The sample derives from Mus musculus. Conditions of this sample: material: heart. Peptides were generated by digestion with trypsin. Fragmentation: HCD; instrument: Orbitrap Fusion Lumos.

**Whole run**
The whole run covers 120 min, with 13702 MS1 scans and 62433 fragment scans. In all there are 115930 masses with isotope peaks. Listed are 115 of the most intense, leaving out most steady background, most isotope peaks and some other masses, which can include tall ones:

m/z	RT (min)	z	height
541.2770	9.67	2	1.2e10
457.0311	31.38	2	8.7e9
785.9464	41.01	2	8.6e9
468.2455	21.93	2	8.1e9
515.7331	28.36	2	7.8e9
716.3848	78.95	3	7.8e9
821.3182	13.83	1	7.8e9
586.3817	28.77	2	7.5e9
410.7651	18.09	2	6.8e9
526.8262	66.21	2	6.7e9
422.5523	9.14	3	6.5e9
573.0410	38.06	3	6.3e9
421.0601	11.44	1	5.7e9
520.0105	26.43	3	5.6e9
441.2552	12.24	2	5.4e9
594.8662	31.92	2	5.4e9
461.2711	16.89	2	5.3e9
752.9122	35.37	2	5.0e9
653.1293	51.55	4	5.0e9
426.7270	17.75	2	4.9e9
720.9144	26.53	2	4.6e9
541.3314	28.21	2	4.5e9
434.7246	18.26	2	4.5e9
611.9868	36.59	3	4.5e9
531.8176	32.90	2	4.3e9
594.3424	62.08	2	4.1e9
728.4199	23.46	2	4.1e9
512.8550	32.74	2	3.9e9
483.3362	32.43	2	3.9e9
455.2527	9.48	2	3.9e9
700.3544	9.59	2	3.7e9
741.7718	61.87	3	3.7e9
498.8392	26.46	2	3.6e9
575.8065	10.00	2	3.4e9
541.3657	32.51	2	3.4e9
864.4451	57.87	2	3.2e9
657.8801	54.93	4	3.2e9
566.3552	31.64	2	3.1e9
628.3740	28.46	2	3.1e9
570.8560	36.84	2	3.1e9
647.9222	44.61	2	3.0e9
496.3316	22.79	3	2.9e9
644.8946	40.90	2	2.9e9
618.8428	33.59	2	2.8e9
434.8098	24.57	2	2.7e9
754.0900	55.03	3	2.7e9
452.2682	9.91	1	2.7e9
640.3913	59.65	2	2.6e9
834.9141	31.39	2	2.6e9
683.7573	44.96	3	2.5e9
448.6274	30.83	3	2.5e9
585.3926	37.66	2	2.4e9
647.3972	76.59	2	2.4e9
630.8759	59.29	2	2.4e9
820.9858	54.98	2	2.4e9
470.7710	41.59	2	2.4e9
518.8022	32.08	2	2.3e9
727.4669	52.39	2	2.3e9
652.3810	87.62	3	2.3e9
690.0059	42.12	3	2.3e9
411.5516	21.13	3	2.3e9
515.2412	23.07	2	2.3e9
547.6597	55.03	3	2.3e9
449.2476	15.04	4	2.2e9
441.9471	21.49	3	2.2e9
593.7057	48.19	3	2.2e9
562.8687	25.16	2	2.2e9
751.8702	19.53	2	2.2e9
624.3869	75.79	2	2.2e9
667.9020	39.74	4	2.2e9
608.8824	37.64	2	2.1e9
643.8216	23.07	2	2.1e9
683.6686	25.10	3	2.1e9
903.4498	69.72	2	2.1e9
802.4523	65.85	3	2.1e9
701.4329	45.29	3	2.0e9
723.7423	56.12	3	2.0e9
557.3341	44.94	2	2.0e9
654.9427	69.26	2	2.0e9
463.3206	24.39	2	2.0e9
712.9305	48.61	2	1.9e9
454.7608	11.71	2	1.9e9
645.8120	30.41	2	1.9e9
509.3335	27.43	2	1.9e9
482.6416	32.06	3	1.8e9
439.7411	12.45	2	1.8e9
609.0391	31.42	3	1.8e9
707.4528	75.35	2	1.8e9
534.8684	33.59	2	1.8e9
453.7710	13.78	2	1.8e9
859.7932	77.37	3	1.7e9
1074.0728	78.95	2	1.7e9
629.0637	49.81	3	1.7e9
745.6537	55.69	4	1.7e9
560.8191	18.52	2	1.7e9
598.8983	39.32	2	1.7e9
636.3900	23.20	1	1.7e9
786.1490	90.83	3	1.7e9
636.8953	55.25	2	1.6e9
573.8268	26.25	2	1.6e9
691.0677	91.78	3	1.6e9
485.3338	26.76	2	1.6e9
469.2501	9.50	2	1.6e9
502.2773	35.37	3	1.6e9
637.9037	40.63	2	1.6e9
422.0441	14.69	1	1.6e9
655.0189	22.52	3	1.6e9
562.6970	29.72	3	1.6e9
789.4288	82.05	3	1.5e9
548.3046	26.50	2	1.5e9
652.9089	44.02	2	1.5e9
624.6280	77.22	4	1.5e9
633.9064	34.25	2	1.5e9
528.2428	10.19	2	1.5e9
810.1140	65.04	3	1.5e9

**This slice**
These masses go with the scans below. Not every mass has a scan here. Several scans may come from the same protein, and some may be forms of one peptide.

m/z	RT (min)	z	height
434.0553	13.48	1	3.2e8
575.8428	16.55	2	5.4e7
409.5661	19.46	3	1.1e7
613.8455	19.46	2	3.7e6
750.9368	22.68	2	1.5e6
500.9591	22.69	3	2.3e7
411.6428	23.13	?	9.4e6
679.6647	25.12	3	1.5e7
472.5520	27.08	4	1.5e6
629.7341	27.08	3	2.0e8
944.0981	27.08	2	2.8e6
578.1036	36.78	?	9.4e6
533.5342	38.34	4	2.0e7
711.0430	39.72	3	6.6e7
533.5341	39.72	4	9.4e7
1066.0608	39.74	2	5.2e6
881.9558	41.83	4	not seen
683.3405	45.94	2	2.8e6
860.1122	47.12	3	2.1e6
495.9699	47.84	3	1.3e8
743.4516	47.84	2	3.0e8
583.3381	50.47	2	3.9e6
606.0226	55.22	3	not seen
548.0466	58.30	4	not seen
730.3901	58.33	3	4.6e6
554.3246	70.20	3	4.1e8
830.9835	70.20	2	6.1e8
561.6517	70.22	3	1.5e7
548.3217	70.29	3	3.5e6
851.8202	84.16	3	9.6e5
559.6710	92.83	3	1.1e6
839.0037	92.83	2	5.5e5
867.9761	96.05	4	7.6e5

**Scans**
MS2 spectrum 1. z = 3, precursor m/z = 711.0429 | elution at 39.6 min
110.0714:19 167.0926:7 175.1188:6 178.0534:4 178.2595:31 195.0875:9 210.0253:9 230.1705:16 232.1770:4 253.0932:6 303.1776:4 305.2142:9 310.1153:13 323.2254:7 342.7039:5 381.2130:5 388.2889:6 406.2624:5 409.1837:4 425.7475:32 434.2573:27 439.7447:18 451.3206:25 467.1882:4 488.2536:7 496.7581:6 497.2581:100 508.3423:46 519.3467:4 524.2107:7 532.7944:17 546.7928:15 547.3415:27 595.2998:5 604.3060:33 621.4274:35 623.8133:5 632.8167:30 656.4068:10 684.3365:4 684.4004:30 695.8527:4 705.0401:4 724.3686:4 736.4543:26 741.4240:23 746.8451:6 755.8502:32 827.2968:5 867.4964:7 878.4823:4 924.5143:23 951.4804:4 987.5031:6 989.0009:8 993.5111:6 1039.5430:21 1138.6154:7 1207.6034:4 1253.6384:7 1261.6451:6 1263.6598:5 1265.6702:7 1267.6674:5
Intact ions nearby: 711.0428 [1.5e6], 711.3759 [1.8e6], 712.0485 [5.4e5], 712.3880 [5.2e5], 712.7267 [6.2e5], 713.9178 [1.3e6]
Peak annotations:
* 451.3206 = y1 +K[TMTpro]
* 508.3423 = y2 +G
* 621.4274 = y3 +L
* 736.4543 = y4 +D
* 867.4964 = y5 +M
* 924.5143 = y6 +G
* 1039.5430 = y7 +D
* 1138.6154 = y8 +V
* 1253.6384 = y9 +D
* 695.8527 = y10^2 +H
* 724.3686 = y11^2 +G
* 434.2573 = b1 +[TMTpro]-E
* 547.3415 = b2 +I
* 684.4004 = b3 +H
* 342.7039 = b3^2
* 741.4240 = b4 +G
* 878.4823 = b5 +H
* 439.7447 = b5^2
* 993.5111 = b6 +D
* 497.2581 = b6^2
* 546.7928 = b7^2 +V
* 1207.6034 = b8 +D
* 604.3060 = b8^2
* 632.8167 = b9^2 +G
* 755.8502 = b11^2 +MD
* 488.2536 = b6-H2O^2
* 595.2998 = b8-H2O^2
* 623.8133 = b9-H2O^2
* 746.8451 = b11-H2O^2
* 406.2624 = a1
* 519.3467 = a2
* 656.4068 = a3
* 705.0401 = precursor-H2O^3
* 167.0926 = internal HG-CO
* 195.0875 = internal HG
* 253.0932 = internal HD
* 310.1153 = internal GHD
* 409.1837 = internal GHDV
* 467.1882 = internal HDVD
* 110.0714 = immonium H
* 305.2142 = cleaved tag
Best candidate: [TMTpro]-EIHGHDVDGMDLGK[TMTpro]
Assignment confidence: confident
Close rivals: -
Protein: Myozenin-2 (Myoz2, Q9JJW5)

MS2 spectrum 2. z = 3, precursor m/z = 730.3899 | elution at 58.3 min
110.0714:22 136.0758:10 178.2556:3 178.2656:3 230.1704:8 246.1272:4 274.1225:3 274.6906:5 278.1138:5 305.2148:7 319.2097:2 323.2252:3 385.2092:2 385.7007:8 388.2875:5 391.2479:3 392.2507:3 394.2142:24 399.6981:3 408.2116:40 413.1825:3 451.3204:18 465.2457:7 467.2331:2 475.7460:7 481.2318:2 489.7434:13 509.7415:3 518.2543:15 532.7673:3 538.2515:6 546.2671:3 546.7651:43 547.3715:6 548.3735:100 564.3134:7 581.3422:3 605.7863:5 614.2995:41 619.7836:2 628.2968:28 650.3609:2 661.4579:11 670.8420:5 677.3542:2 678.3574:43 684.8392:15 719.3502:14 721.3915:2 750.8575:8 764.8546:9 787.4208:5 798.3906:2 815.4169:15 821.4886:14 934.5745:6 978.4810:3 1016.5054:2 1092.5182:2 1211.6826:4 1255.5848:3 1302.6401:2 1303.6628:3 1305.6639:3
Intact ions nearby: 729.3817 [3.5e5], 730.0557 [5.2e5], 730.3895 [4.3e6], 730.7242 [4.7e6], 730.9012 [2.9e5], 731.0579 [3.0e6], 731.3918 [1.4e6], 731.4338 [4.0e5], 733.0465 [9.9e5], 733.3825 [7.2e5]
Peak annotations:
* 451.3204 = y1 +K[TMTpro]
* 548.3735 = y2 +P
* 274.6906 = y2^2
* 661.4579 = y3 +L
* 821.4886 = y4 +C[Carbamidomethyl]
* 934.5745 = y5 +L
* 1211.6826 = y8 +GGY
* 465.2457 = b1 +[TMTpro]-C[Carbamidomethyl]
* 564.3134 = b2 +V
* 678.3574 = b3 +N
* 815.4169 = b4 +H
* 408.2116 = b4^2
* 978.4810 = b5 +Y
* 489.7434 = b5^2
* 518.2543 = b6^2 +G
* 1092.5182 = b7 +G
* 546.7651 = b7^2
* 1255.5848 = b8 +Y
* 628.2968 = b8^2
* 684.8392 = b9^2 +L
* 764.8546 = b10^2 +C[Carbamidomethyl]
* 798.3906 = b4-NH3
* 399.6981 = b4-NH3^2
* 481.2318 = b5-NH3^2
* 509.7415 = b6-NH3^2
* 538.2515 = b7-NH3^2
* 619.7836 = b8-NH3^2
* 650.3609 = a3
* 787.4208 = a4
* 246.1272 = internal LC[Carbamidomethyl]-CO
* 274.1225 = internal LC[Carbamidomethyl]
* 278.1138 = internal YGG
* 110.0714 = immonium H
* 136.0758 = immonium Y
* 305.2148 = cleaved tag
Best candidate: [TMTpro]-C[Carbamidomethyl]VNHYGGYLC[Carbamidomethyl]LPK[TMTpro]
Assignment confidence: confident
Close rivals: -
Protein: EGF-containing fibulin-like extracellular matrix protein 1 (Efemp1, Q8BPB5)

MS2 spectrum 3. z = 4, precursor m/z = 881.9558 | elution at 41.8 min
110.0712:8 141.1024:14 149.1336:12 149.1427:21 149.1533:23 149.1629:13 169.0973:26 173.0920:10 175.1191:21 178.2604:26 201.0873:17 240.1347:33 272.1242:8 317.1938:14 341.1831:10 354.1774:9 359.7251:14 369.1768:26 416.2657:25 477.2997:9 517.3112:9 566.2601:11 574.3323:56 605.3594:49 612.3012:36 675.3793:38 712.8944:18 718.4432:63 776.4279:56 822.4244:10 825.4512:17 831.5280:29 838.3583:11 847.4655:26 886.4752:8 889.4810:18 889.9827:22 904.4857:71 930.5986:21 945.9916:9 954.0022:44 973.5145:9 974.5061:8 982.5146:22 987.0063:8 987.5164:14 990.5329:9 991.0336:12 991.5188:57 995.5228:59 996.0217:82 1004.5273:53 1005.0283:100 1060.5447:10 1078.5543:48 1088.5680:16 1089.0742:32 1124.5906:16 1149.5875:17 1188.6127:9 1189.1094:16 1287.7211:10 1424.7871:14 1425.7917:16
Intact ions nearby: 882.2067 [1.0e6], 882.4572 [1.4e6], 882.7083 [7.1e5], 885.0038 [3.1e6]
Peak annotations:
* 175.1191 = y1 +R
* 317.1938 = y3 +AA
* 416.2657 = y4 +V
* 517.3112 = y5 +T
* 574.3323 = y6 +G
* 675.3793 = y7 +T
* 776.4279 = y8 +T
* 847.4655 = y9 +A
* 904.4857 = y10 +G
* 991.5188 = y11 +S
* 1078.5543 = y12 +S
* 1149.5875 = y13 +A
* 477.2997 = b2 +[TMTpro]-TA
* 605.3594 = b3 +Q
* 718.4432 = b4 +I
* 831.5280 = b5 +I
* 930.5986 = b6 +V
* 1287.7211 = b9 +NNE
* 1424.7871 = b10 +H
* 712.8944 = b10^2
* 825.4512 = b12^2 +PQ
* 889.4810 = b13^2 +Q
* 954.0022 = b14^2 +E
* 1004.5273 = b15^2 +T
* 1088.5680 = b17^2 +PA
* 1188.6127 = b19^2 +AE
* 886.4752 = y10-H2O
* 973.5145 = y11-H2O
* 1060.5447 = y12-H2O
* 995.5228 = b15-H2O^2
* 996.0217 = b15-NH3^2
* 141.1024 = internal PA-CO
* 169.0973 = internal PA
* 173.0920 = internal AT
* 201.0873 = internal AE
* 240.1347 = internal PAA
* 272.1242 = internal AAE
* 341.1831 = internal TPAA
* 354.1774 = internal PQQ
* 369.1768 = internal PAAE
* 110.0712 = immonium H
* 889.9827 = b13^2 M+1
* 1005.0283 = b15^2 M+1
* 1089.0742 = b17^2 M+1
* 1189.1094 = b19^2 M+1
* 1425.7917 = b10 M+1
Best candidate: [TMTpro]-TAQIIVNNEHPQQETPAAEASSGATTGTVAAR
Assignment confidence: confident
Close rivals: -
Protein: EGF-containing fibulin-like extracellular matrix protein 1 (Efemp1, Q8BPB5)

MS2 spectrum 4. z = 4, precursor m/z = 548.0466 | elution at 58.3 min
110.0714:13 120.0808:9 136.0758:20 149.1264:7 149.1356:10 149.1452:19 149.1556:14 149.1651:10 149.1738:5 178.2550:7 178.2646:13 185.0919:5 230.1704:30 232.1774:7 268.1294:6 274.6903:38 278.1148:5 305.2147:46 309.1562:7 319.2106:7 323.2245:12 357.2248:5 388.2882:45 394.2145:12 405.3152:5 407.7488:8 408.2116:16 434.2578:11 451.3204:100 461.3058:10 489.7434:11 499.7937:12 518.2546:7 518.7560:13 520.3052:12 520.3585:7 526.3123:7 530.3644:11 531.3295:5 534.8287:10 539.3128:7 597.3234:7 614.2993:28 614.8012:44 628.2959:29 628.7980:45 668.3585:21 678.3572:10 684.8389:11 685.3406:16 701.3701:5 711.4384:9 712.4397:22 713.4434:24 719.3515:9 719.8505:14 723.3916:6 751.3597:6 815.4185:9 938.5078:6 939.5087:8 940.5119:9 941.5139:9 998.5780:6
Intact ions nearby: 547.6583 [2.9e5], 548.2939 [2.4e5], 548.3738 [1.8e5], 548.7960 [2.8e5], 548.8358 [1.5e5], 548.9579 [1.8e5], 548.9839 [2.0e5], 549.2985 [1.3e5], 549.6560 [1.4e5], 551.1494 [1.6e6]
Same neutral mass as scan 2, in a different charge state and at about the same time. Recurring here: that scan's b4, b4^2, b5^2, b6^2, b8^2, b9^2, y1 and y2^2.
Peak annotations:
* 451.3204 = y1 +K[TMTpro]
* 274.6903 = y2^2 +P
* 678.3572 = b3 +[TMTpro]-C[Carbamidomethyl]VN
* 815.4185 = b4 +H
* 408.2116 = b4^2
* 489.7434 = b5^2 +Y
* 518.2546 = b6^2 +G
* 628.2959 = b8^2 +GY
* 684.8389 = b9^2 +L
* 530.3644 = y2-H2O
* 278.1148 = internal YGG
* 110.0714 = immonium H
* 136.0758 = immonium Y
* 305.2147 = cleaved tag
* 685.3406 = b9^2 M+1
Best candidate: [TMTpro]-C[Carbamidomethyl]VNHYGGYLC[Carbamidomethyl]LPK[TMTpro]
Assignment confidence: confident
Close rivals: -
Protein: EGF-containing fibulin-like extracellular matrix protein 1 (Efemp1, Q8BPB5)

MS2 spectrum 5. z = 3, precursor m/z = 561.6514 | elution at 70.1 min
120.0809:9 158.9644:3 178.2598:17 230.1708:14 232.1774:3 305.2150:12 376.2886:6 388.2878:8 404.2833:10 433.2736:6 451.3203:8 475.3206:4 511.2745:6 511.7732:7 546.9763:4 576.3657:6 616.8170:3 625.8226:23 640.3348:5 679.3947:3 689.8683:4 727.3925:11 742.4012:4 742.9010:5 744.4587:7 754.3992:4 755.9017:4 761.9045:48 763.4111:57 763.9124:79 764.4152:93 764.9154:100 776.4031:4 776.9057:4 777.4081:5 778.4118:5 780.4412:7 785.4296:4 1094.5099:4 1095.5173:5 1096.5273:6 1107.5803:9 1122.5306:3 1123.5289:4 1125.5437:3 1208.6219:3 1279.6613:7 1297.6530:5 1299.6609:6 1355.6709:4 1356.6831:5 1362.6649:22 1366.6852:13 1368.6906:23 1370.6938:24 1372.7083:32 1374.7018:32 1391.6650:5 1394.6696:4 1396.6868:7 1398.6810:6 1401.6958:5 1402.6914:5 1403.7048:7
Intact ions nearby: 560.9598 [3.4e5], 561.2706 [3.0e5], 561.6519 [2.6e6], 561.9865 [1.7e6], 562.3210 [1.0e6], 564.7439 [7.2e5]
Peak annotations: none made
Best candidate: no peptide assigned

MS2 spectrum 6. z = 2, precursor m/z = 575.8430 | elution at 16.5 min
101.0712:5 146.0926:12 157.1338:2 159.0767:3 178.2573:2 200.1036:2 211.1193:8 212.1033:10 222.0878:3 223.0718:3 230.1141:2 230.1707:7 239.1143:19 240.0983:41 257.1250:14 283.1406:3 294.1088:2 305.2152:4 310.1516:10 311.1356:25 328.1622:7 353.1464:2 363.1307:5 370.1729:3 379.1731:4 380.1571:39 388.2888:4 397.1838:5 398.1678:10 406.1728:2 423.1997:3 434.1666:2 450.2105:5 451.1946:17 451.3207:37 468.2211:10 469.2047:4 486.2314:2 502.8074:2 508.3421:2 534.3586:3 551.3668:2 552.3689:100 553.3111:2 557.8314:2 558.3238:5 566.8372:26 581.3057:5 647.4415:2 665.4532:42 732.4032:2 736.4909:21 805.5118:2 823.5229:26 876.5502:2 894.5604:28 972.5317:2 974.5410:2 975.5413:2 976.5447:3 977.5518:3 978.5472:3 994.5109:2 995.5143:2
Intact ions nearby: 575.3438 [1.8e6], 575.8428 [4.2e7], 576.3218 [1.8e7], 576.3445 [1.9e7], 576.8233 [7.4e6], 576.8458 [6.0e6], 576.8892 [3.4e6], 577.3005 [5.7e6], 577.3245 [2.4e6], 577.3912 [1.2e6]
Peak annotations:
* 451.3207 = y1 +K[TMTpro]
* 552.3689 = y2 +T
* 665.4532 = y3 +I
* 736.4909 = y4 +A
* 823.5229 = y5 +S
* 894.5604 = y6 +A
* 257.1250 = b2 +QQ
* 328.1622 = b3 +A
* 486.2314 = b5 +SA
* 534.3586 = y2-H2O
* 647.4415 = y3-H2O
* 805.5118 = y5-H2O
* 876.5502 = y6-H2O
* 502.8074 = y7-H2O^2
* 239.1143 = b2-H2O
* 240.0983 = b2-NH3
* 310.1516 = b3-H2O
* 311.1356 = b3-NH3
* 397.1838 = b4-H2O
* 398.1678 = b4-NH3
* 468.2211 = b5-H2O
* 469.2047 = b5-NH3
* 581.3057 = b6-H2O
* 101.0712 = a1
* 566.8372 = precursor-H2O^2
* 159.0767 = internal AS
* 200.1036 = internal QA
* 212.1033 = internal ASA-H2O
* 230.1141 = internal ASA
* 305.2152 = cleaved tag
Best candidate: QQASAITK[TMTpro]
Assignment confidence: confident
Close rivals: -
Protein: Myozenin-2 (Myoz2, Q9JJW5)

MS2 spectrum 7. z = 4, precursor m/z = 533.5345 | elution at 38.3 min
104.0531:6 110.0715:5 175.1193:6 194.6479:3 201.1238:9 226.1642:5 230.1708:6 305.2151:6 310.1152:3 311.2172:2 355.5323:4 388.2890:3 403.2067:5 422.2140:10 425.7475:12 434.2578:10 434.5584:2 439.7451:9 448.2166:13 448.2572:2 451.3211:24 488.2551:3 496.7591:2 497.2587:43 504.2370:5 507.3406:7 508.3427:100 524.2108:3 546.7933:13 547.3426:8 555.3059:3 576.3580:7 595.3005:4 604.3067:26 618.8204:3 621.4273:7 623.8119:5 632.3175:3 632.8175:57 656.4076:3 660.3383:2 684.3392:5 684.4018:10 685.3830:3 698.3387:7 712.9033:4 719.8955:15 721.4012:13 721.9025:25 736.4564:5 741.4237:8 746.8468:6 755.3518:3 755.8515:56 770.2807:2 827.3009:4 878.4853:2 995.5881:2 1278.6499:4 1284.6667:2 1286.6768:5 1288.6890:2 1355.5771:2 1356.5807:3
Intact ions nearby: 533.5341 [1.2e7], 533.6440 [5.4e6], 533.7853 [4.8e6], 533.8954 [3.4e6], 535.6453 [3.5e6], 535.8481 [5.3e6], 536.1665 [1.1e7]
Same neutral mass as scan 1, at another charge. The peaks in common include that scan's b7^2, b8^2, b9^2, b11^2, y1, y2, y3 and y4.
Peak annotations:
* 451.3211 = y1 +K[TMTpro]
* 226.1642 = y1^2
* 508.3427 = y2 +G
* 621.4273 = y3 +L
* 311.2172 = y3^2
* 736.4564 = y4 +D
* 434.2578 = b1 +[TMTpro]-E
* 547.3426 = b2 +I
* 684.4018 = b3 +H
* 741.4237 = b4 +G
* 878.4853 = b5 +H
* 439.7451 = b5^2
* 497.2587 = b6^2 +D
* 546.7933 = b7^2 +V
* 604.3067 = b8^2 +D
* 403.2067 = b8^3
* 632.8175 = b9^2 +G
* 422.2140 = b9^3
* 698.3387 = b10^2 +M
* 755.8515 = b11^2 +D
* 504.2370 = b11^3
* 488.2551 = b6-H2O^2
* 595.3005 = b8-H2O^2
* 623.8119 = b9-H2O^2
* 746.8468 = b11-H2O^2
* 656.4076 = a3
* 310.1152 = internal GHD
* 104.0531 = immonium M
* 110.0715 = immonium H
* 305.2151 = cleaved tag
Best candidate: [TMTpro]-EIHGHDVDGMDLGK[TMTpro]
Assignment confidence: confident
Close rivals: -
Protein: Myozenin-2 (Myoz2, Q9JJW5)

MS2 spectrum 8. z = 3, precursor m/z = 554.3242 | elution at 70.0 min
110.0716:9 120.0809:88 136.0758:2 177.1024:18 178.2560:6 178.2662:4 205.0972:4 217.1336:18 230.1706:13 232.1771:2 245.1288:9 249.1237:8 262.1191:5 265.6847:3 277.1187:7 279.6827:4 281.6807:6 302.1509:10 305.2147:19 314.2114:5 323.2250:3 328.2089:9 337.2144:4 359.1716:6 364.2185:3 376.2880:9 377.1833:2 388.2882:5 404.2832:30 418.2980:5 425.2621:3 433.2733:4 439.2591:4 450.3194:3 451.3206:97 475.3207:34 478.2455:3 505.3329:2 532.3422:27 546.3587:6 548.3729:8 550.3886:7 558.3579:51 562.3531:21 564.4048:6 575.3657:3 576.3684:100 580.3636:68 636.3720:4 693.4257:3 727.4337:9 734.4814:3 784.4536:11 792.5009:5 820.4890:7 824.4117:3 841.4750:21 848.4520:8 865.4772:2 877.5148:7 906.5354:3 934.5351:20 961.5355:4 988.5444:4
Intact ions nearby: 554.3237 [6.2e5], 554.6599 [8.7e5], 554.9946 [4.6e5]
Peak annotations:
* 451.3206 = y1 +K[TMTpro]
* 580.3636 = y2 +E
* 727.4337 = y3 +F
* 364.2185 = y3^2
* 784.4536 = y4 +G
* 841.4750 = y5 +G
* 988.5444 = y6 +F
* 404.2832 = b1 +[TMTpro]-V
* 475.3207 = b2 +A
* 576.3684 = b3 +T
* 820.4890 = b5 +PF
* 877.5148 = b6 +G
* 934.5351 = b7 +G
* 562.3531 = y2-H2O
* 281.6807 = y2-H2O^2
* 558.3579 = b3-H2O
* 376.2880 = a1
* 548.3729 = a3
* 906.5354 = a7
* 177.1024 = internal FG-CO
* 205.0972 = internal FG
* 217.1336 = internal PF-CO
* 245.1288 = internal PF
* 249.1237 = internal FE-CO
* 262.1191 = internal FGG
* 277.1187 = internal FE
* 302.1509 = internal PFG
* 359.1716 = internal PFGG
* 120.0809 = immonium F
* 305.2147 = cleaved tag
Best candidate: [TMTpro]-VATPFGGFEK[TMTpro]
Assignment confidence: confident
Close rivals: -
Protein: Myozenin-2 (Myoz2, Q9JJW5)

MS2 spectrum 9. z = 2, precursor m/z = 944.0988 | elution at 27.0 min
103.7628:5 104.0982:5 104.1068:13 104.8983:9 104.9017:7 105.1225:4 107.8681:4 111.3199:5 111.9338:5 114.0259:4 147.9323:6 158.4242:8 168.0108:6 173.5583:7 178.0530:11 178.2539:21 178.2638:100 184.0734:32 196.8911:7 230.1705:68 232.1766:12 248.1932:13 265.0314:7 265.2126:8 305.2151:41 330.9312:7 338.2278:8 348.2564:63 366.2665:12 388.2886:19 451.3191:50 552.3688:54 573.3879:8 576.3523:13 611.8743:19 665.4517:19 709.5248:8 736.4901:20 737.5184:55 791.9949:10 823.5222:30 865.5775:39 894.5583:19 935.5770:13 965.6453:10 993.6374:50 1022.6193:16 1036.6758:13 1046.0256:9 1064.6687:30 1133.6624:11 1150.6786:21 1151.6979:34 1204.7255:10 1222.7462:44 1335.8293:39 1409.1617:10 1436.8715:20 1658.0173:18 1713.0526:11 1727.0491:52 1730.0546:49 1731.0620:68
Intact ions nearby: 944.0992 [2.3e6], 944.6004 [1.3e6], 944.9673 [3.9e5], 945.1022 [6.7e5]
Relative to scan 6, this peptide measures about 736.51 Da heavier. Shared peaks include scan 6's y1, y2, y3, y4, y5 and y6. Shifted by that mass: scan 6's b2 to 993.6374 (b3 here), b3 to 1064.6687 (b4 here), b5 to 1222.7462 (b6 here).
Peak annotations:
* 451.3191 = y1 +K[TMTpro]
* 552.3688 = y2 +T
* 665.4517 = y3 +I
* 736.4901 = y4 +A
* 823.5222 = y5 +S
* 894.5583 = y6 +A
* 1022.6193 = y7 +Q
* 1150.6786 = y8 +Q
* 737.5184 = b1 +[TMTpro]-K[TMTpro]
* 865.5775 = b2 +Q
* 993.6374 = b3 +Q
* 1064.6687 = b4 +A
* 1151.6979 = b5 +S
* 576.3523 = b5^2
* 1222.7462 = b6 +A
* 611.8743 = b6^2
* 1335.8293 = b7 +I
* 1436.8715 = b8 +T
* 1204.7255 = b6-H2O
* 709.5248 = a1
* 965.6453 = a3
* 1036.6758 = a4
* 935.5770 = precursor-NH3^2
* 305.2151 = cleaved tag
Best candidate: [TMTpro]-K[TMTpro]QQASAITK[TMTpro]
Assignment confidence: confident
Close rivals: -
Protein: Myozenin-2 (Myoz2, Q9JJW5)

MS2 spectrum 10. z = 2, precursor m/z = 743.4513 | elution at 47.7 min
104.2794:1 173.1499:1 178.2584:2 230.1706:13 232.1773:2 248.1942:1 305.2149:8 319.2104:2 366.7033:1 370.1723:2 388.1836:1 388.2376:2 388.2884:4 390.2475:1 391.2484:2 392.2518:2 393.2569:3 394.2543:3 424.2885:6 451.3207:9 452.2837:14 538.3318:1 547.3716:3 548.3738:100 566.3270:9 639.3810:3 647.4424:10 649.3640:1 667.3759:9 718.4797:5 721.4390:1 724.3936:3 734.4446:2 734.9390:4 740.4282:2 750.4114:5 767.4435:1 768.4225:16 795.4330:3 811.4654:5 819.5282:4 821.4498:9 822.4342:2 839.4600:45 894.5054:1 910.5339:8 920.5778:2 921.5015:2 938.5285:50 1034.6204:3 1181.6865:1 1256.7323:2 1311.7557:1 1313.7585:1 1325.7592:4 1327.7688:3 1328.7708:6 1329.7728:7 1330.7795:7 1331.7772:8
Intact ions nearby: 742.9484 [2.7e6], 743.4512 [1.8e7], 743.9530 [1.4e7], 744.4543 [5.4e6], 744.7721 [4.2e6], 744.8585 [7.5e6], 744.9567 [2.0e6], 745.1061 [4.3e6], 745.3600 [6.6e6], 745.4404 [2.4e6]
Peak annotations:
* 451.3207 = y1 +K[TMTpro]
* 548.3738 = y2 +P
* 647.4424 = y3 +V
* 718.4797 = y4 +A
* 819.5282 = y5 +T
* 920.5778 = y6 +T
* 1034.6204 = y7 +N
* 452.2837 = b1 +[TMTpro]-F
* 566.3270 = b2 +N
* 667.3759 = b3 +T
* 768.4225 = b4 +T
* 839.4600 = b5 +A
* 938.5285 = b6 +V
* 649.3640 = b3-H2O
* 750.4114 = b4-H2O
* 821.4498 = b5-H2O
* 822.4342 = b5-NH3
* 921.5015 = b6-NH3
* 424.2885 = a1
* 538.3318 = a2
* 639.3810 = a3
* 740.4282 = a4
* 811.4654 = a5
* 910.5339 = a6
* 734.4446 = precursor-H2O^2
* 734.9390 = precursor-NH3^2
* 388.1836 = internal NTTA
* 305.2149 = cleaved tag
Best candidate: [TMTpro]-FNTTAVPK[TMTpro]
Assignment confidence: confident
Close rivals: -
Protein: Myozenin-2 (Myoz2, Q9JJW5)

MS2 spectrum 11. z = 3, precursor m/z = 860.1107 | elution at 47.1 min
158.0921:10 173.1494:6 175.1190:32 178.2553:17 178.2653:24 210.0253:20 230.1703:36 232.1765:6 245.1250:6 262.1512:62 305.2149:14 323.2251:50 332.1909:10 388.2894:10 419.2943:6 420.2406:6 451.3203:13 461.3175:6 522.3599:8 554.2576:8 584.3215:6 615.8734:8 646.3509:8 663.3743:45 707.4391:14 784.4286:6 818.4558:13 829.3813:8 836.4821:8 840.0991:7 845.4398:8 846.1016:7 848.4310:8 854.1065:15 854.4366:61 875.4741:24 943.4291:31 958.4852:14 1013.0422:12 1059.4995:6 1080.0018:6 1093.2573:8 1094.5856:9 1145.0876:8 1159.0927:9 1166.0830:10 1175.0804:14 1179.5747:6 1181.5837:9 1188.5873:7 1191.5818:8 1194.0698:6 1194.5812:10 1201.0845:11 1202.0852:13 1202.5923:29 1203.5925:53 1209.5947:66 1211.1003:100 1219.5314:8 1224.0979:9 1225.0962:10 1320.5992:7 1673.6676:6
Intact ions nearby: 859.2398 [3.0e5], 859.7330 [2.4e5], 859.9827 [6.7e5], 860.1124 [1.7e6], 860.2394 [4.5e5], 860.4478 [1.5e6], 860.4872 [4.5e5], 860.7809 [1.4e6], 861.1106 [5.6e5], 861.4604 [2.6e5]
Peak annotations:
* 175.1190 = y1 +R
* 262.1512 = y2 +S
* 554.2576 = y4 +YE
* 829.3813 = y6 +FQ
* 943.4291 = y7 +N
* 1219.5314 = y9 +FE
* 1320.5992 = y10 +T
* 958.4852 = y12^2 +K[TMTpro]Y
* 1059.4995 = y14^2 +SD
* 461.3175 = b1 +[TMTpro]-R
* 663.3743 = b3 +SD
* 332.1909 = b3^2
* 818.4558 = b8^2
* 875.4741 = b9^2 +N
* 1013.0422 = b11^2 +FQ
* 1094.5856 = b12^2 +Y
* 1159.0927 = b13^2 +E
* 1202.5923 = b14^2 +S
* 158.0921 = y1-NH3
* 245.1250 = y2-NH3
* 646.3509 = b3-NH3
* 854.1065 = precursor-H2O^3
* 854.4366 = precursor-NH3^3
* 305.2149 = cleaved tag
Best candidate: [TMTpro]-RSDK[TMTpro]YTFENFQYESR
Assignment confidence: confident
Close rivals: -
Protein: Myozenin-2 (Myoz2, Q9JJW5)

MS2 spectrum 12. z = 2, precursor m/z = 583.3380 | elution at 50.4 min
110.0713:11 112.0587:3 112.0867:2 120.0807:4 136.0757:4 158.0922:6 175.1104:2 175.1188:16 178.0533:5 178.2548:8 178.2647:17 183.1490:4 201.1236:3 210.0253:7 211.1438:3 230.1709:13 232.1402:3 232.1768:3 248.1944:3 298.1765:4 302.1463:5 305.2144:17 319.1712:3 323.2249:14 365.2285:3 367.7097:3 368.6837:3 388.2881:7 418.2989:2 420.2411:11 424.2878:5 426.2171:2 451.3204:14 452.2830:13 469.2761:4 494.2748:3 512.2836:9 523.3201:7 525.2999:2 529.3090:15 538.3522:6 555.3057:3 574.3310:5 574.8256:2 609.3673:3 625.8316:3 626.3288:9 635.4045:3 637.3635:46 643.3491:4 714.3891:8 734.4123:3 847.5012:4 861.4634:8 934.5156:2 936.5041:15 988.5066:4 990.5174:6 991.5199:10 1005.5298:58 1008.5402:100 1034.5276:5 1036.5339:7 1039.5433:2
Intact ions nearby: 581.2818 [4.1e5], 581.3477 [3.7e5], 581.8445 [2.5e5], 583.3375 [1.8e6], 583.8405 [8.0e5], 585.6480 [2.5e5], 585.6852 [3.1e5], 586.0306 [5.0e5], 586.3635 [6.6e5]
Peak annotations:
* 175.1188 = y1 +R
* 232.1402 = y2 +G
* 319.1712 = y3 +S
* 529.3090 = y5 +PL
* 643.3491 = y6 +N
* 714.3891 = y7 +A
* 452.2830 = b1 +[TMTpro]-F
* 523.3201 = b2 +A
* 637.3635 = b3 +N
* 734.4123 = b4 +P
* 847.5012 = b5 +L
* 158.0922 = y1-NH3
* 302.1463 = y3-NH3
* 512.2836 = y5-NH3
* 626.3288 = y6-NH3
* 424.2878 = a1
* 609.3673 = a3
* 574.3310 = precursor-H2O^2
* 574.8256 = precursor-NH3^2
* 298.1765 = internal PLS
* 112.0867 = immonium R-NH3
* 120.0807 = immonium F
* 305.2144 = cleaved tag
Best candidate: [TMTpro]-FANPLSGR
Assignment confidence: confident
Close rivals: -
Protein: Myozenin-2 (Myoz2, Q9JJW5)

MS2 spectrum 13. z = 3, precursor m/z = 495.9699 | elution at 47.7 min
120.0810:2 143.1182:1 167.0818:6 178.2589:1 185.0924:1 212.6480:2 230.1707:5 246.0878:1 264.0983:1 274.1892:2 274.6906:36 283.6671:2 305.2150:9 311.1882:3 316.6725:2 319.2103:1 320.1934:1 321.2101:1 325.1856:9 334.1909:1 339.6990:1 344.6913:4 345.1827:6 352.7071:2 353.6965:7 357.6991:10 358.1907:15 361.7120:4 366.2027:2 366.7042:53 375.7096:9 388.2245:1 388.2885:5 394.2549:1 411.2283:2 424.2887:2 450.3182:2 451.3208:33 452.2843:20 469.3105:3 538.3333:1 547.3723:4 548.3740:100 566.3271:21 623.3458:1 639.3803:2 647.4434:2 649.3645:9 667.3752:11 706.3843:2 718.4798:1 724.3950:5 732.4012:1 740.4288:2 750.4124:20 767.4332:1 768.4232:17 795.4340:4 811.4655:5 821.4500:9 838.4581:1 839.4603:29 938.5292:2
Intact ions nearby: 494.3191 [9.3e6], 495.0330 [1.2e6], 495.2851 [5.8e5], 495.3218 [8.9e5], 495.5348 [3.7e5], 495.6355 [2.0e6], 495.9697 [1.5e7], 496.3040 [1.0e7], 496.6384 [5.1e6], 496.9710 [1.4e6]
The same neutral mass as scan 10, in a different charge state and at about the same time. Recurring here: that scan's b3, b4, b5, b6, y1, y2, y3 and y4.
Peak annotations:
* 451.3208 = y1 +K[TMTpro]
* 548.3740 = y2 +P
* 274.6906 = y2^2
* 647.4434 = y3 +V
* 718.4798 = y4 +A
* 452.2843 = b1 +[TMTpro]-F
* 566.3271 = b2 +N
* 667.3752 = b3 +T
* 768.4232 = b4 +T
* 839.4603 = b5 +A
* 938.5292 = b6 +V
* 649.3645 = b3-H2O
* 750.4124 = b4-H2O
* 821.4500 = b5-H2O
* 424.2887 = a1
* 538.3333 = a2
* 639.3803 = a3
* 740.4288 = a4
* 811.4655 = a5
* 120.0810 = immonium F
* 305.2150 = cleaved tag
Best candidate: [TMTpro]-FNTTAVPK[TMTpro]
Assignment confidence: confident
Close rivals: -
Protein: Myozenin-2 (Myoz2, Q9JJW5)

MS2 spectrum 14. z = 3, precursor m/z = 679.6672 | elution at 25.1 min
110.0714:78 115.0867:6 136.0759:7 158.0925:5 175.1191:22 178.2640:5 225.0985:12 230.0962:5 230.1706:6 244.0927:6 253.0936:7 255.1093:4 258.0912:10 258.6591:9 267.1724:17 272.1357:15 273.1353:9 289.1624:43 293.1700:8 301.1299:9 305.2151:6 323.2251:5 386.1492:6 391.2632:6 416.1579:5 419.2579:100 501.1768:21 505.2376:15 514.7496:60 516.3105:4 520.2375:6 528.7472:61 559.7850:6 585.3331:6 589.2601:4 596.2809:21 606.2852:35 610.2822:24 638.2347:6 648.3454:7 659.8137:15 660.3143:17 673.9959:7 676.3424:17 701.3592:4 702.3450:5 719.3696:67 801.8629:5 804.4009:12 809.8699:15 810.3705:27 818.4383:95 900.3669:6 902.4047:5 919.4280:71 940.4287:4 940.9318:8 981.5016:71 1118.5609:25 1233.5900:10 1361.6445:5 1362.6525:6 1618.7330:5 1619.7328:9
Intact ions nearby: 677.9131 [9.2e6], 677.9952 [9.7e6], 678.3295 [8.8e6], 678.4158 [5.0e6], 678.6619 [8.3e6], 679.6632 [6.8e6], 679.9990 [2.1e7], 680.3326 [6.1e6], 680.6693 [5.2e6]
Peak annotations:
* 175.1191 = y1 +R
* 289.1624 = y2 +N
* 505.2376 = y4 +SE
* 606.2852 = y5 +T
* 719.3696 = y6 +L
* 818.4383 = y7 +V
* 981.5016 = y8 +Y
* 1118.5609 = y9 +H
* 559.7850 = y9^2
* 1233.5900 = y10 +D
* 1361.6445 = y11 +Q
* 1618.7330 = y13 +PC[Carbamidomethyl]
* 809.8699 = y13^2
* 419.2579 = b1 +[TMTpro]-N
* 516.3105 = b2 +P
* 676.3424 = b3 +C[Carbamidomethyl]
* 804.4009 = b4 +Q
* 919.4280 = b5 +D
* 528.7472 = b6^2 +H
* 610.2822 = b7^2 +Y
* 659.8137 = b8^2 +V
* 158.0925 = y1-NH3
* 272.1357 = y2-NH3
* 589.2601 = y5-NH3
* 701.3592 = y6-H2O
* 702.3450 = y6-NH3
* 902.4047 = b5-NH3
* 520.2375 = b6-NH3^2
* 391.2632 = a1
* 648.3454 = a3
* 673.9959 = precursor-NH3^3
* 225.0985 = internal DH-CO
* 230.0962 = internal PC[Carbamidomethyl]-CO
* 244.0927 = internal QD
* 253.0936 = internal DH
* 258.0912 = internal PC[Carbamidomethyl]
* 273.1353 = internal HY-CO
* 301.1299 = internal HY
* 386.1492 = internal PC[Carbamidomethyl]Q
* 416.1579 = internal DHY
* 501.1768 = internal PC[Carbamidomethyl]QD
* 638.2347 = internal PC[Carbamidomethyl]QDH
* 110.0714 = immonium H
* 136.0759 = immonium Y
* 305.2151 = cleaved tag
* 660.3143 = b8^2 M+1
* 810.3705 = y13^2 M+1
* 1362.6525 = y11 M+1
* 1619.7328 = y13 M+1
Best candidate: [TMTpro]-NPC[Carbamidomethyl]QDHYVLTSENR
Assignment confidence: confident
Close rivals: -
Protein: EGF-containing fibulin-like extracellular matrix protein 1 (Efemp1, Q8BPB5)

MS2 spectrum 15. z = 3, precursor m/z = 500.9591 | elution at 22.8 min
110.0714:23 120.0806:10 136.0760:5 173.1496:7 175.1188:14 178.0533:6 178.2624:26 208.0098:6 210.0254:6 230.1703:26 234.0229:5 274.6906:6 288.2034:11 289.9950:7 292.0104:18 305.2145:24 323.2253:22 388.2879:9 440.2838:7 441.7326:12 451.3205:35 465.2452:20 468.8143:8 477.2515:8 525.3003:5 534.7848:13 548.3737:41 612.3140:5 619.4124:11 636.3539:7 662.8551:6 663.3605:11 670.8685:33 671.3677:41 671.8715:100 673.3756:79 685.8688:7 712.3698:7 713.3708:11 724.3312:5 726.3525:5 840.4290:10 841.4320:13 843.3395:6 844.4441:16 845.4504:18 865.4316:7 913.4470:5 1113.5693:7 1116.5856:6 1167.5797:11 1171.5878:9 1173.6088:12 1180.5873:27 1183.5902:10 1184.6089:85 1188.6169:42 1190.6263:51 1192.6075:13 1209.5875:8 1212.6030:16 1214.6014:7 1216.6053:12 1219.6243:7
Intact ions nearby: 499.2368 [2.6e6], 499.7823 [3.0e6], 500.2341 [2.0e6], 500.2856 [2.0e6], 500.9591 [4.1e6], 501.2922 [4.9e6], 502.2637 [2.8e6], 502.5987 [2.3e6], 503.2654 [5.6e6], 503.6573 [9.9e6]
Peak annotations:
* 451.3205 = y1 +K[TMTpro]
* 548.3737 = y2 +P
* 274.6906 = y2^2
* 619.4124 = y3 +A
* 465.2452 = b1 +[TMTpro]-C[Carbamidomethyl]
* 612.3140 = b2 +F
* 726.3525 = b3 +N
* 441.7326 = b4^2 +R
* 477.2515 = b5^2 +A
* 865.4316 = b4-NH3
* 120.0806 = immonium F
* 305.2145 = cleaved tag
Best candidate: [TMTpro]-C[Carbamidomethyl]FNRAPK[TMTpro]
Assignment confidence: probable
Close rivals: -
Protein: Myozenin-2 (Myoz2, Q9JJW5)

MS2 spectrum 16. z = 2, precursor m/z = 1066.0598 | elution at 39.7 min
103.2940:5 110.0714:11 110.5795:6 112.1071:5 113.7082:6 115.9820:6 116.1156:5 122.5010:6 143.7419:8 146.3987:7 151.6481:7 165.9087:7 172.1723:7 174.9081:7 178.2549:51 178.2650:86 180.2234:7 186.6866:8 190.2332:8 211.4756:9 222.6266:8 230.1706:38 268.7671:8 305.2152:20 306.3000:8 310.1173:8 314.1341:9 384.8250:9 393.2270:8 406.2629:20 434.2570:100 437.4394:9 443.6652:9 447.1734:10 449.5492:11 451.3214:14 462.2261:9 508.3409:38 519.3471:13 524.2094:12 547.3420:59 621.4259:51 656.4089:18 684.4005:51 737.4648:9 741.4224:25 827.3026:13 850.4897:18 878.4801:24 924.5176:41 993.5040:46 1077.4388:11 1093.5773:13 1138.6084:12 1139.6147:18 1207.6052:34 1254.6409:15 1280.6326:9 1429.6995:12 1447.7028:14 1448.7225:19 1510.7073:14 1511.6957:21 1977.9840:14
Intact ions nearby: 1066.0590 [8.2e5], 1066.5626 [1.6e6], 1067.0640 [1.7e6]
The same neutral mass as scan 1, at another charge and at about the same time. The peaks in common include that scan's b5, b6, b8, y1, y2, y3, y6 and y8.
Peak annotations:
* 451.3214 = y1 +K[TMTpro]
* 508.3409 = y2 +G
* 621.4259 = y3 +L
* 924.5176 = y6 +GMD
* 1138.6084 = y8 +VD
* 434.2570 = b1 +[TMTpro]-E
* 547.3420 = b2 +I
* 684.4005 = b3 +H
* 741.4224 = b4 +G
* 878.4801 = b5 +H
* 993.5040 = b6 +D
* 1207.6052 = b8 +VD
* 1510.7073 = b11 +GMD
* 1429.6995 = y11-H2O
* 406.2629 = a1
* 519.3471 = a2
* 656.4089 = a3
* 850.4897 = a5
* 310.1173 = internal GHD
* 447.1734 = internal HGHD
* 110.0714 = immonium H
* 305.2152 = cleaved tag
Best candidate: [TMTpro]-EIHGHDVDGMDLGK[TMTpro]
Assignment confidence: confident
Close rivals: -
Protein: Myozenin-2 (Myoz2, Q9JJW5)

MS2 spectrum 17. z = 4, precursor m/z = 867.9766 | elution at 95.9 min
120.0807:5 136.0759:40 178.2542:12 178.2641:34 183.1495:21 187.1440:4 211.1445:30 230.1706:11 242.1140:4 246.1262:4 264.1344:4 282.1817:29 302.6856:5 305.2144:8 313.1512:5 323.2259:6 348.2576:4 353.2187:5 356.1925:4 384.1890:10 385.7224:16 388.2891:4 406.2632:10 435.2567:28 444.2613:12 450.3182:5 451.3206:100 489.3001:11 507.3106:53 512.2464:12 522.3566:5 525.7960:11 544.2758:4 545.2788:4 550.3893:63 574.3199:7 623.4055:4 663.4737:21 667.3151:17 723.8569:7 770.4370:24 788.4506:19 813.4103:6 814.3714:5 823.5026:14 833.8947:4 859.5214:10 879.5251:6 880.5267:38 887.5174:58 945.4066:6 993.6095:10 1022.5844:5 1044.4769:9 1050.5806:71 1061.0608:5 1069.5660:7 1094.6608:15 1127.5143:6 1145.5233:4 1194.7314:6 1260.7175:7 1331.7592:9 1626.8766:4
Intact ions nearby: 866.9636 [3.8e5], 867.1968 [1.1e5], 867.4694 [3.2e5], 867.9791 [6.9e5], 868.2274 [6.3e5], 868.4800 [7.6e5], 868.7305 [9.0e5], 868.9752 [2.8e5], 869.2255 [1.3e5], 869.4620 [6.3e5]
Peak annotations:
* 451.3206 = y1 +K[TMTpro]
* 550.3893 = y2 +V
* 663.4737 = y3 +L
* 823.5026 = y4 +C[Carbamidomethyl]
* 880.5267 = y5 +G
* 993.6095 = y6 +L
* 1094.6608 = y7 +T
* 1626.8766 = y12
* 1069.5660 = y18^2
* 406.2632 = b1 +[TMTpro]-T
* 507.3106 = b2 +T
* 788.4506 = b5 +PPS
* 887.5174 = b6 +V
* 1050.5806 = b7 +Y
* 1260.7175 = b9 +PL
* 1331.7592 = b10 +A
* 1061.0608 = y18-NH3^2
* 489.3001 = b2-H2O
* 770.4370 = b5-H2O
* 859.5214 = a6
* 1022.5844 = a7
* 183.1495 = internal PL-CO
* 211.1445 = internal PL
* 242.1140 = internal PGS
* 282.1817 = internal PLA
* 313.1512 = internal APGS
* 384.1890 = internal PGSAA
* 512.2464 = internal PGSAAQ
* 544.2758 = internal PPSVY
* 136.0759 = immonium Y
* 305.2144 = cleaved tag
Best candidate: [TMTpro]-TTPPSVYPLAPGSAAQTNSMVTLGC[Carbamidomethyl]LVK[TMTpro]
Assignment confidence: confident
Close rivals: -
Protein: Ig gamma-1 chain C region, membrane-bound form (Ighg1, P01869)

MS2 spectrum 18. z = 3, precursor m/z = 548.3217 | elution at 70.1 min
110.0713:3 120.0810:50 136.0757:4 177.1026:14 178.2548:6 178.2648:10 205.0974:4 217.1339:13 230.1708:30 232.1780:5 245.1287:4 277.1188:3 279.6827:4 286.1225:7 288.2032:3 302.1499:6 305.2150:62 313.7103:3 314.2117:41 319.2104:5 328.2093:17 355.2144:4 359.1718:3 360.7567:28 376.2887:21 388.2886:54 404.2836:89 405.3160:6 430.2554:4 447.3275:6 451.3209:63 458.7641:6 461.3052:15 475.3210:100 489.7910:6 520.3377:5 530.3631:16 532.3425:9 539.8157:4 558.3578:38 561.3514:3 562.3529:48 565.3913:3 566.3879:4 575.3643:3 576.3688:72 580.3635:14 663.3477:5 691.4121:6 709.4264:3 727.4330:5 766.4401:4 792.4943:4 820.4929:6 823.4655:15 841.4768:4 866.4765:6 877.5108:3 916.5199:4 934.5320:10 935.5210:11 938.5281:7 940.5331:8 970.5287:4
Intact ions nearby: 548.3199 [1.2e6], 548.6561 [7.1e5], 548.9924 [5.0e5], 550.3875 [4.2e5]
Relative to scan 8, the neutral mass is about 18.01 Da lighter. Shared peaks include that scan's b1, b2, b3, b5, b6, b7 and y1. Moved by the same mass, divided by the ion's charge: that scan's y2 to 562.3529, y3 to 709.4264, y3^2 to 355.2144, y4 to 766.4401, y5 to 823.4655.
Peak annotations:
* 451.3209 = y1 +K[TMTpro]
* 562.3529 = y2 +E[Dehydrated]
* 709.4264 = y3 +F
* 355.2144 = y3^2
* 766.4401 = y4 +G
* 823.4655 = y5 +G
* 970.5287 = y6 +F
* 404.2836 = b1 +[TMTpro]-V
* 475.3210 = b2 +A
* 576.3688 = b3 +T
* 820.4929 = b5 +PF
* 877.5108 = b6 +G
* 934.5320 = b7 +G
* 691.4121 = y3-H2O
* 558.3578 = b3-H2O
* 916.5199 = b7-H2O
* 376.2887 = a1
* 447.3275 = a2
* 792.4943 = a5
* 177.1026 = internal FG-CO
* 205.0974 = internal FG
* 217.1339 = internal PF-CO
* 245.1287 = internal PF
* 302.1499 = internal PFG
* 359.1718 = internal PFGG
* 120.0810 = immonium F
* 305.2150 = cleaved tag
Best candidate: [TMTpro]-VATPFGGFE[Dehydrated]K[TMTpro]
Assignment confidence: likely
Close rivals: [TMTpro]-VAT[Dehydrated]PFGGFEK[TMTpro] (unlikely)
The doubt is over which residue is modified.
Protein: Myozenin-2 (Myoz2, Q9JJW5), if the peptide is right

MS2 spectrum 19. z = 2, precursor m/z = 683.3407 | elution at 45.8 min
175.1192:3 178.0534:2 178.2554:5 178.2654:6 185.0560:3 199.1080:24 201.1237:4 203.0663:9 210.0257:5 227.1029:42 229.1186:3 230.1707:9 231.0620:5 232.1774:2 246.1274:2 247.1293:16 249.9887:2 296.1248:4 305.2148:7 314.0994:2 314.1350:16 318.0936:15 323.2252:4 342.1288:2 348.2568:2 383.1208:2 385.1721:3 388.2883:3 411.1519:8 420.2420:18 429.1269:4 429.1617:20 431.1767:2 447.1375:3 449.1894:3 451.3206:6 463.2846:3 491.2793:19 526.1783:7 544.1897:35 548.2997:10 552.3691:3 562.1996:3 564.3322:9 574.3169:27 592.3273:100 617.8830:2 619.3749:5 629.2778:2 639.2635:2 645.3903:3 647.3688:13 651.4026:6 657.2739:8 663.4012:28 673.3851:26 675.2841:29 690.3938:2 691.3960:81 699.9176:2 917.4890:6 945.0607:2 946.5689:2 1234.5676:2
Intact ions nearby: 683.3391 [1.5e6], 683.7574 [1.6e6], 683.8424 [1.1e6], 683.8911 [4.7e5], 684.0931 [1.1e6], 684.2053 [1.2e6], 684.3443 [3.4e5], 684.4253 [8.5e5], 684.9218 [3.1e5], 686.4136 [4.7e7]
Peak annotations:
* 247.1293 = y2 +DL
* 449.1894 = y4 +SD
* 675.2841 = y6 +PE
* 420.2420 = b1 +[TMTpro]-D
* 491.2793 = b2 +A
* 592.3273 = b3 +T
* 691.3960 = b4 +V
* 917.4890 = b6 +PE
* 1234.5676 = b9 +SDD
* 229.1186 = y2-H2O
* 431.1767 = y4-H2O
* 657.2739 = y6-H2O
* 574.3169 = b3-H2O
* 673.3851 = b4-H2O
* 463.2846 = a2
* 564.3322 = a3
* 663.4012 = a4
* 185.0560 = internal SD-H2O
* 199.1080 = internal PE-CO
* 201.1237 = internal TV
* 203.0663 = internal SD
* 227.1029 = internal PE
* 231.0620 = internal DD
* 296.1248 = internal PES-H2O
* 314.1350 = internal PES
* 318.0936 = internal SDD
* 429.1617 = internal PESD
* 447.1375 = internal ESDD
* 544.1897 = internal PESDD
* 305.2148 = cleaved tag
Best candidate: [TMTpro]-DATVPESDDL
Assignment confidence: confident
Close rivals: -
Protein: Myozenin-2 (Myoz2, Q9JJW5)

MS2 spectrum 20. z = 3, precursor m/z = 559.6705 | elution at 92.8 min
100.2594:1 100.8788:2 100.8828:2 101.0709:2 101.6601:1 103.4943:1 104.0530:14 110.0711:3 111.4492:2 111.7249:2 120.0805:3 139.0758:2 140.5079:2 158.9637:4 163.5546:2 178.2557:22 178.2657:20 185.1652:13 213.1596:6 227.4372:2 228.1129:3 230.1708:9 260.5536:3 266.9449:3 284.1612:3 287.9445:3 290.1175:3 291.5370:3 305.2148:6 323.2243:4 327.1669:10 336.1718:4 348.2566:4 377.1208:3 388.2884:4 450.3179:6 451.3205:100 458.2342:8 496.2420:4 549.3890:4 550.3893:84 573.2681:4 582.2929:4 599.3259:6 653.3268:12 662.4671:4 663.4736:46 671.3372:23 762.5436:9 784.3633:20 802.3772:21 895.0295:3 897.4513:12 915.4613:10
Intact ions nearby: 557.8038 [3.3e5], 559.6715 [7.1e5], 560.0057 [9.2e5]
Peak annotations:
* 451.3205 = y1 +K[TMTpro]
* 550.3893 = y2 +V
* 663.4736 = y3 +L
* 762.5436 = y4 +V
* 671.3372 = b7
* 802.3772 = b8 +M
* 915.4613 = b9 +L
* 496.2420 = b5-NH3
* 582.2929 = b6-H2O
* 653.3268 = b7-H2O
* 784.3633 = b8-H2O
* 897.4513 = b9-H2O
* 101.0709 = a1
* 185.1652 = internal LV-CO
* 213.1596 = internal LV
* 284.1612 = internal SPV
* 290.1175 = internal SAM
* 599.3259 = internal PVSAML
* 104.0530 = immonium M
* 305.2148 = cleaved tag
Best candidate: QTSPVSAMLVLVK[TMTpro]
Assignment confidence: confident
Close rivals: -
Protein: EGF-containing fibulin-like extracellular matrix protein 1 (Efemp1, Q8BPB5)

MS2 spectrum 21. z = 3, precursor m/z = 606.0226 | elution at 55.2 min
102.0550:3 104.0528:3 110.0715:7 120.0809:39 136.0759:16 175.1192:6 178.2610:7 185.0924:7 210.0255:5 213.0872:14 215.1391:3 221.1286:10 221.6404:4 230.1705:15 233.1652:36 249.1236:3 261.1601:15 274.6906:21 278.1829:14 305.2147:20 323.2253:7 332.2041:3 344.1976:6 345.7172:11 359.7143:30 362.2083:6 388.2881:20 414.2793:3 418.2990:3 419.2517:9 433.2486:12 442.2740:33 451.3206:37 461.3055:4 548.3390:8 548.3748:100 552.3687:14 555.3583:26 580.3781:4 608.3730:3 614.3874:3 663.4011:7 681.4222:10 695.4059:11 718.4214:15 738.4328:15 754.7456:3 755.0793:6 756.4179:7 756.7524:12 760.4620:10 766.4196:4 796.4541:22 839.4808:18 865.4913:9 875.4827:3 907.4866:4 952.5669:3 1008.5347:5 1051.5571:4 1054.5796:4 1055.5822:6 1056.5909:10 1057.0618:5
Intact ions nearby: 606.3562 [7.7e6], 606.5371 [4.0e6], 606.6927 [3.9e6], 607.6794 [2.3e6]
Peak annotations:
* 451.3206 = y1 +K[TMTpro]
* 548.3748 = y2 +P
* 274.6906 = y2^2
* 663.4011 = y3 +D
* 332.2041 = y3^2
* 875.4827 = y5 +DP
* 261.1601 = b2 +FL
* 362.2083 = b3 +T
* 344.1976 = b3-H2O
* 233.1652 = a2
* 681.4222 = internal TFK[TMTpro]
* 695.4059 = internal FK[TMTpro]D
* 796.4541 = internal TFK[TMTpro]D
* 120.0809 = immonium F
* 305.2147 = cleaved tag
Best candidate: FLTFK[TMTpro]DPDPK[TMTpro]
Assignment confidence: confident
Close rivals: -
Protein: Large ribosomal subunit protein mL39 (Mrpl39, Q9JKF7)

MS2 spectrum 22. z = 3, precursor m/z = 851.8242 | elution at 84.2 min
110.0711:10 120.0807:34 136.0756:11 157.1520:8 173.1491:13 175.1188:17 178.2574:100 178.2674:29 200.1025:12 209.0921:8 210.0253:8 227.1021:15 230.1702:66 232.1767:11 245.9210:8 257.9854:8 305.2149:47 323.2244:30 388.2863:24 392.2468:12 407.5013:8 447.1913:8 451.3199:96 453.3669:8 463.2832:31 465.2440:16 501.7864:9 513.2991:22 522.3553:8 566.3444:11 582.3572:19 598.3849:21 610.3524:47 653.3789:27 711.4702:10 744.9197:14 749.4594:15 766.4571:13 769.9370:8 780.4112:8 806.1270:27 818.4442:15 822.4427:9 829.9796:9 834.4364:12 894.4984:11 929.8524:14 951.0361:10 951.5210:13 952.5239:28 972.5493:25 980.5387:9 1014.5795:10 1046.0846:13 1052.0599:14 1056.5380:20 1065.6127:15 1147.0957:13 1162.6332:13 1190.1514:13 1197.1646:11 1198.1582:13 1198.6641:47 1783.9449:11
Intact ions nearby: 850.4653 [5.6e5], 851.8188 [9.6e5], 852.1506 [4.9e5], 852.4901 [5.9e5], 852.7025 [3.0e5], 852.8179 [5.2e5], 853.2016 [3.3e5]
Peak annotations:
* 451.3199 = y1 +K[TMTpro]
* 566.3444 = y2 +D
* 653.3789 = y3 +S
* 766.4571 = y4 +L
* 952.5239 = y6 +GE
* 1065.6127 = y7 +L
* 749.4594 = y8^2 +K[TMTpro]
* 972.5493 = y12^2
* 1046.0846 = y13^2 +F
* 392.2468 = b1 +[TMTpro]-S
* 463.2832 = b2 +A
* 610.3524 = b3 +F
* 1056.5380 = b7
* 744.9197 = b8^2 +K[TMTpro]
* 829.9796 = b10^2 +LG
* 894.4984 = b11^2 +E
* 951.0361 = b12^2 +L
* 1052.0599 = b14^2 +SD
* 582.3572 = a3
* 120.0807 = immonium F
* 305.2149 = cleaved tag
Best candidate: [TMTpro]-SAFPFSDK[TMTpro]LGELSDK[TMTpro]
Assignment confidence: probable
Close rivals: -
Protein: Clathrin interactor 1 (Clint1, Q99KN9)

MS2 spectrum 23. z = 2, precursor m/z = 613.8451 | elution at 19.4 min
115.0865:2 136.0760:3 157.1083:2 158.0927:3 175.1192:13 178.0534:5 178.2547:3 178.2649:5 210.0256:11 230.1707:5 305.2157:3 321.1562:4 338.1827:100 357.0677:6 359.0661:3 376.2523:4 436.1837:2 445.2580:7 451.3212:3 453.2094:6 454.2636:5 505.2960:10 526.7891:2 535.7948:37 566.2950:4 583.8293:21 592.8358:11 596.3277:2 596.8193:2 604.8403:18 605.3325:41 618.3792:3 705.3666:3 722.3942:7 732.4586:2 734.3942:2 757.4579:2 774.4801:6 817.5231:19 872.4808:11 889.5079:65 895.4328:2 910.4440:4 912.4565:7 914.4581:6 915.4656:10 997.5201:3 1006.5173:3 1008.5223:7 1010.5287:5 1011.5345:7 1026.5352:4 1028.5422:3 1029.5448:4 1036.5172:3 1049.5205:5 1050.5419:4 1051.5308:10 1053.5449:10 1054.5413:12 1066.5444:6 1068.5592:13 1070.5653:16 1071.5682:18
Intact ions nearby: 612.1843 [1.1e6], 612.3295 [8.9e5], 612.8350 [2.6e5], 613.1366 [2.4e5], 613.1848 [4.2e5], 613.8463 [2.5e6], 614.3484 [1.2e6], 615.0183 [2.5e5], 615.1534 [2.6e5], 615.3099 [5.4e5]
Peak annotations:
* 175.1192 = y1 +R
* 338.1827 = y2 +Y
* 453.2094 = y3 +D
* 722.3942 = y5 +LR
* 376.2523 = b1 +[TMTpro]-A
* 505.2960 = b2 +E
* 618.3792 = b3 +L
* 774.4801 = b4 +R
* 889.5079 = b5 +D
* 445.2580 = b5^2
* 526.7891 = b6^2 +Y
* 157.1083 = y1-H2O
* 158.0927 = y1-NH3
* 321.1562 = y2-NH3
* 436.1837 = y3-NH3
* 705.3666 = y5-NH3
* 757.4579 = b4-NH3
* 872.4808 = b5-NH3
* 604.8403 = precursor-H2O^2
* 605.3325 = precursor-NH3^2
* 136.0760 = immonium Y
* 305.2157 = cleaved tag
Best candidate: [TMTpro]-AELRDYR
Assignment confidence: confident
Close rivals: -
Protein: Myozenin-2 (Myoz2, Q9JJW5) (or a close relative)

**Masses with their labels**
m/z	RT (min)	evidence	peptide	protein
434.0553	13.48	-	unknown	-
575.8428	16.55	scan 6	QQASAITK[TMTpro]	Myoz2
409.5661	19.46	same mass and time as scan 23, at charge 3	[TMTpro]-AELRDYR	Myoz2 (or a close relative)
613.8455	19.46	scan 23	[TMTpro]-AELRDYR	Myoz2 (or a close relative)
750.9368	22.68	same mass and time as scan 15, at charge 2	[TMTpro]-C[Carbamidomethyl]FNRAPK[TMTpro]	Myoz2
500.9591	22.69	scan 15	[TMTpro]-C[Carbamidomethyl]FNRAPK[TMTpro]	Myoz2
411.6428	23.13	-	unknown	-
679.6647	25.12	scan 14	[TMTpro]-NPC[Carbamidomethyl]QDHYVLTSENR	Efemp1
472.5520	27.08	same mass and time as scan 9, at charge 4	[TMTpro]-K[TMTpro]QQASAITK[TMTpro]	Myoz2
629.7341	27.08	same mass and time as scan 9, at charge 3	[TMTpro]-K[TMTpro]QQASAITK[TMTpro]	Myoz2
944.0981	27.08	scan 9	[TMTpro]-K[TMTpro]QQASAITK[TMTpro]	Myoz2
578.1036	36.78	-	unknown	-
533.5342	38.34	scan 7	[TMTpro]-EIHGHDVDGMDLGK[TMTpro]	Myoz2
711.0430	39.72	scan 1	[TMTpro]-EIHGHDVDGMDLGK[TMTpro]	Myoz2
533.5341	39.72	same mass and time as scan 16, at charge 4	[TMTpro]-EIHGHDVDGMDLGK[TMTpro]	Myoz2
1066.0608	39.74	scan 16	[TMTpro]-EIHGHDVDGMDLGK[TMTpro]	Myoz2
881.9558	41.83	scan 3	[TMTpro]-TAQIIVNNEHPQQETPAAEASSGATTGTVAAR	Efemp1
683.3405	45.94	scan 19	[TMTpro]-DATVPESDDL	Myoz2
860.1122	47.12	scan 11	[TMTpro]-RSDK[TMTpro]YTFENFQYESR	Myoz2
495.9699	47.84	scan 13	[TMTpro]-FNTTAVPK[TMTpro]	Myoz2
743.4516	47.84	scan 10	[TMTpro]-FNTTAVPK[TMTpro]	Myoz2
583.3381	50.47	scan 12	[TMTpro]-FANPLSGR	Myoz2
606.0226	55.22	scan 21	FLTFK[TMTpro]DPDPK[TMTpro]	Mrpl39
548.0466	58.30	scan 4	[TMTpro]-C[Carbamidomethyl]VNHYGGYLC[Carbamidomethyl]LPK[TMTpro]	Efemp1
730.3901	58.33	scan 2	[TMTpro]-C[Carbamidomethyl]VNHYGGYLC[Carbamidomethyl]LPK[TMTpro]	Efemp1
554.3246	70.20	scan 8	[TMTpro]-VATPFGGFEK[TMTpro]	Myoz2
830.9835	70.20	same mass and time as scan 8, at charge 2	[TMTpro]-VATPFGGFEK[TMTpro]	Myoz2
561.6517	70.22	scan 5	unknown	-
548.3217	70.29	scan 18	[TMTpro]-VATPFGGFE[Dehydrated]K[TMTpro] (uncertain)	Myoz2, if the peptide is right
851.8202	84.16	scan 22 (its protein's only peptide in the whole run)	[TMTpro]-SAFPFSDK[TMTpro]LGELSDK[TMTpro]	Clint1 (rests on one peptide)
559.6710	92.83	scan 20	QTSPVSAMLVLVK[TMTpro]	Efemp1
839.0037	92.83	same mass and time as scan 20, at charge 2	QTSPVSAMLVLVK[TMTpro]	Efemp1
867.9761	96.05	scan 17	[TMTpro]-TTPPSVYPLAPGSAAQTNSMVTLGC[Carbamidomethyl]LVK[TMTpro]	Ighg1

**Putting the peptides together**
- Scans 1, 6, 7, 8, 9, 10, 11, 12, 13, 15, 16, 19 and 23: 10 peptides of Myozenin-2 (Myoz2, Q9JJW5). These scans cover residues 12-34, 64-78, 139-146, 177-183, 188-197, 222-229, 231-237 and 255-264 of its 264 residues. 1 of the peptides could also come from a close relative. Scan 18 may belong here too.
- Scans 2, 3, 4, 14 and 20: 4 peptides of EGF-containing fibulin-like extracellular matrix protein 1 (Efemp1, Q8BPB5). These scans cover residues 61-105, 363-376 and 441-453 of its 493 residues.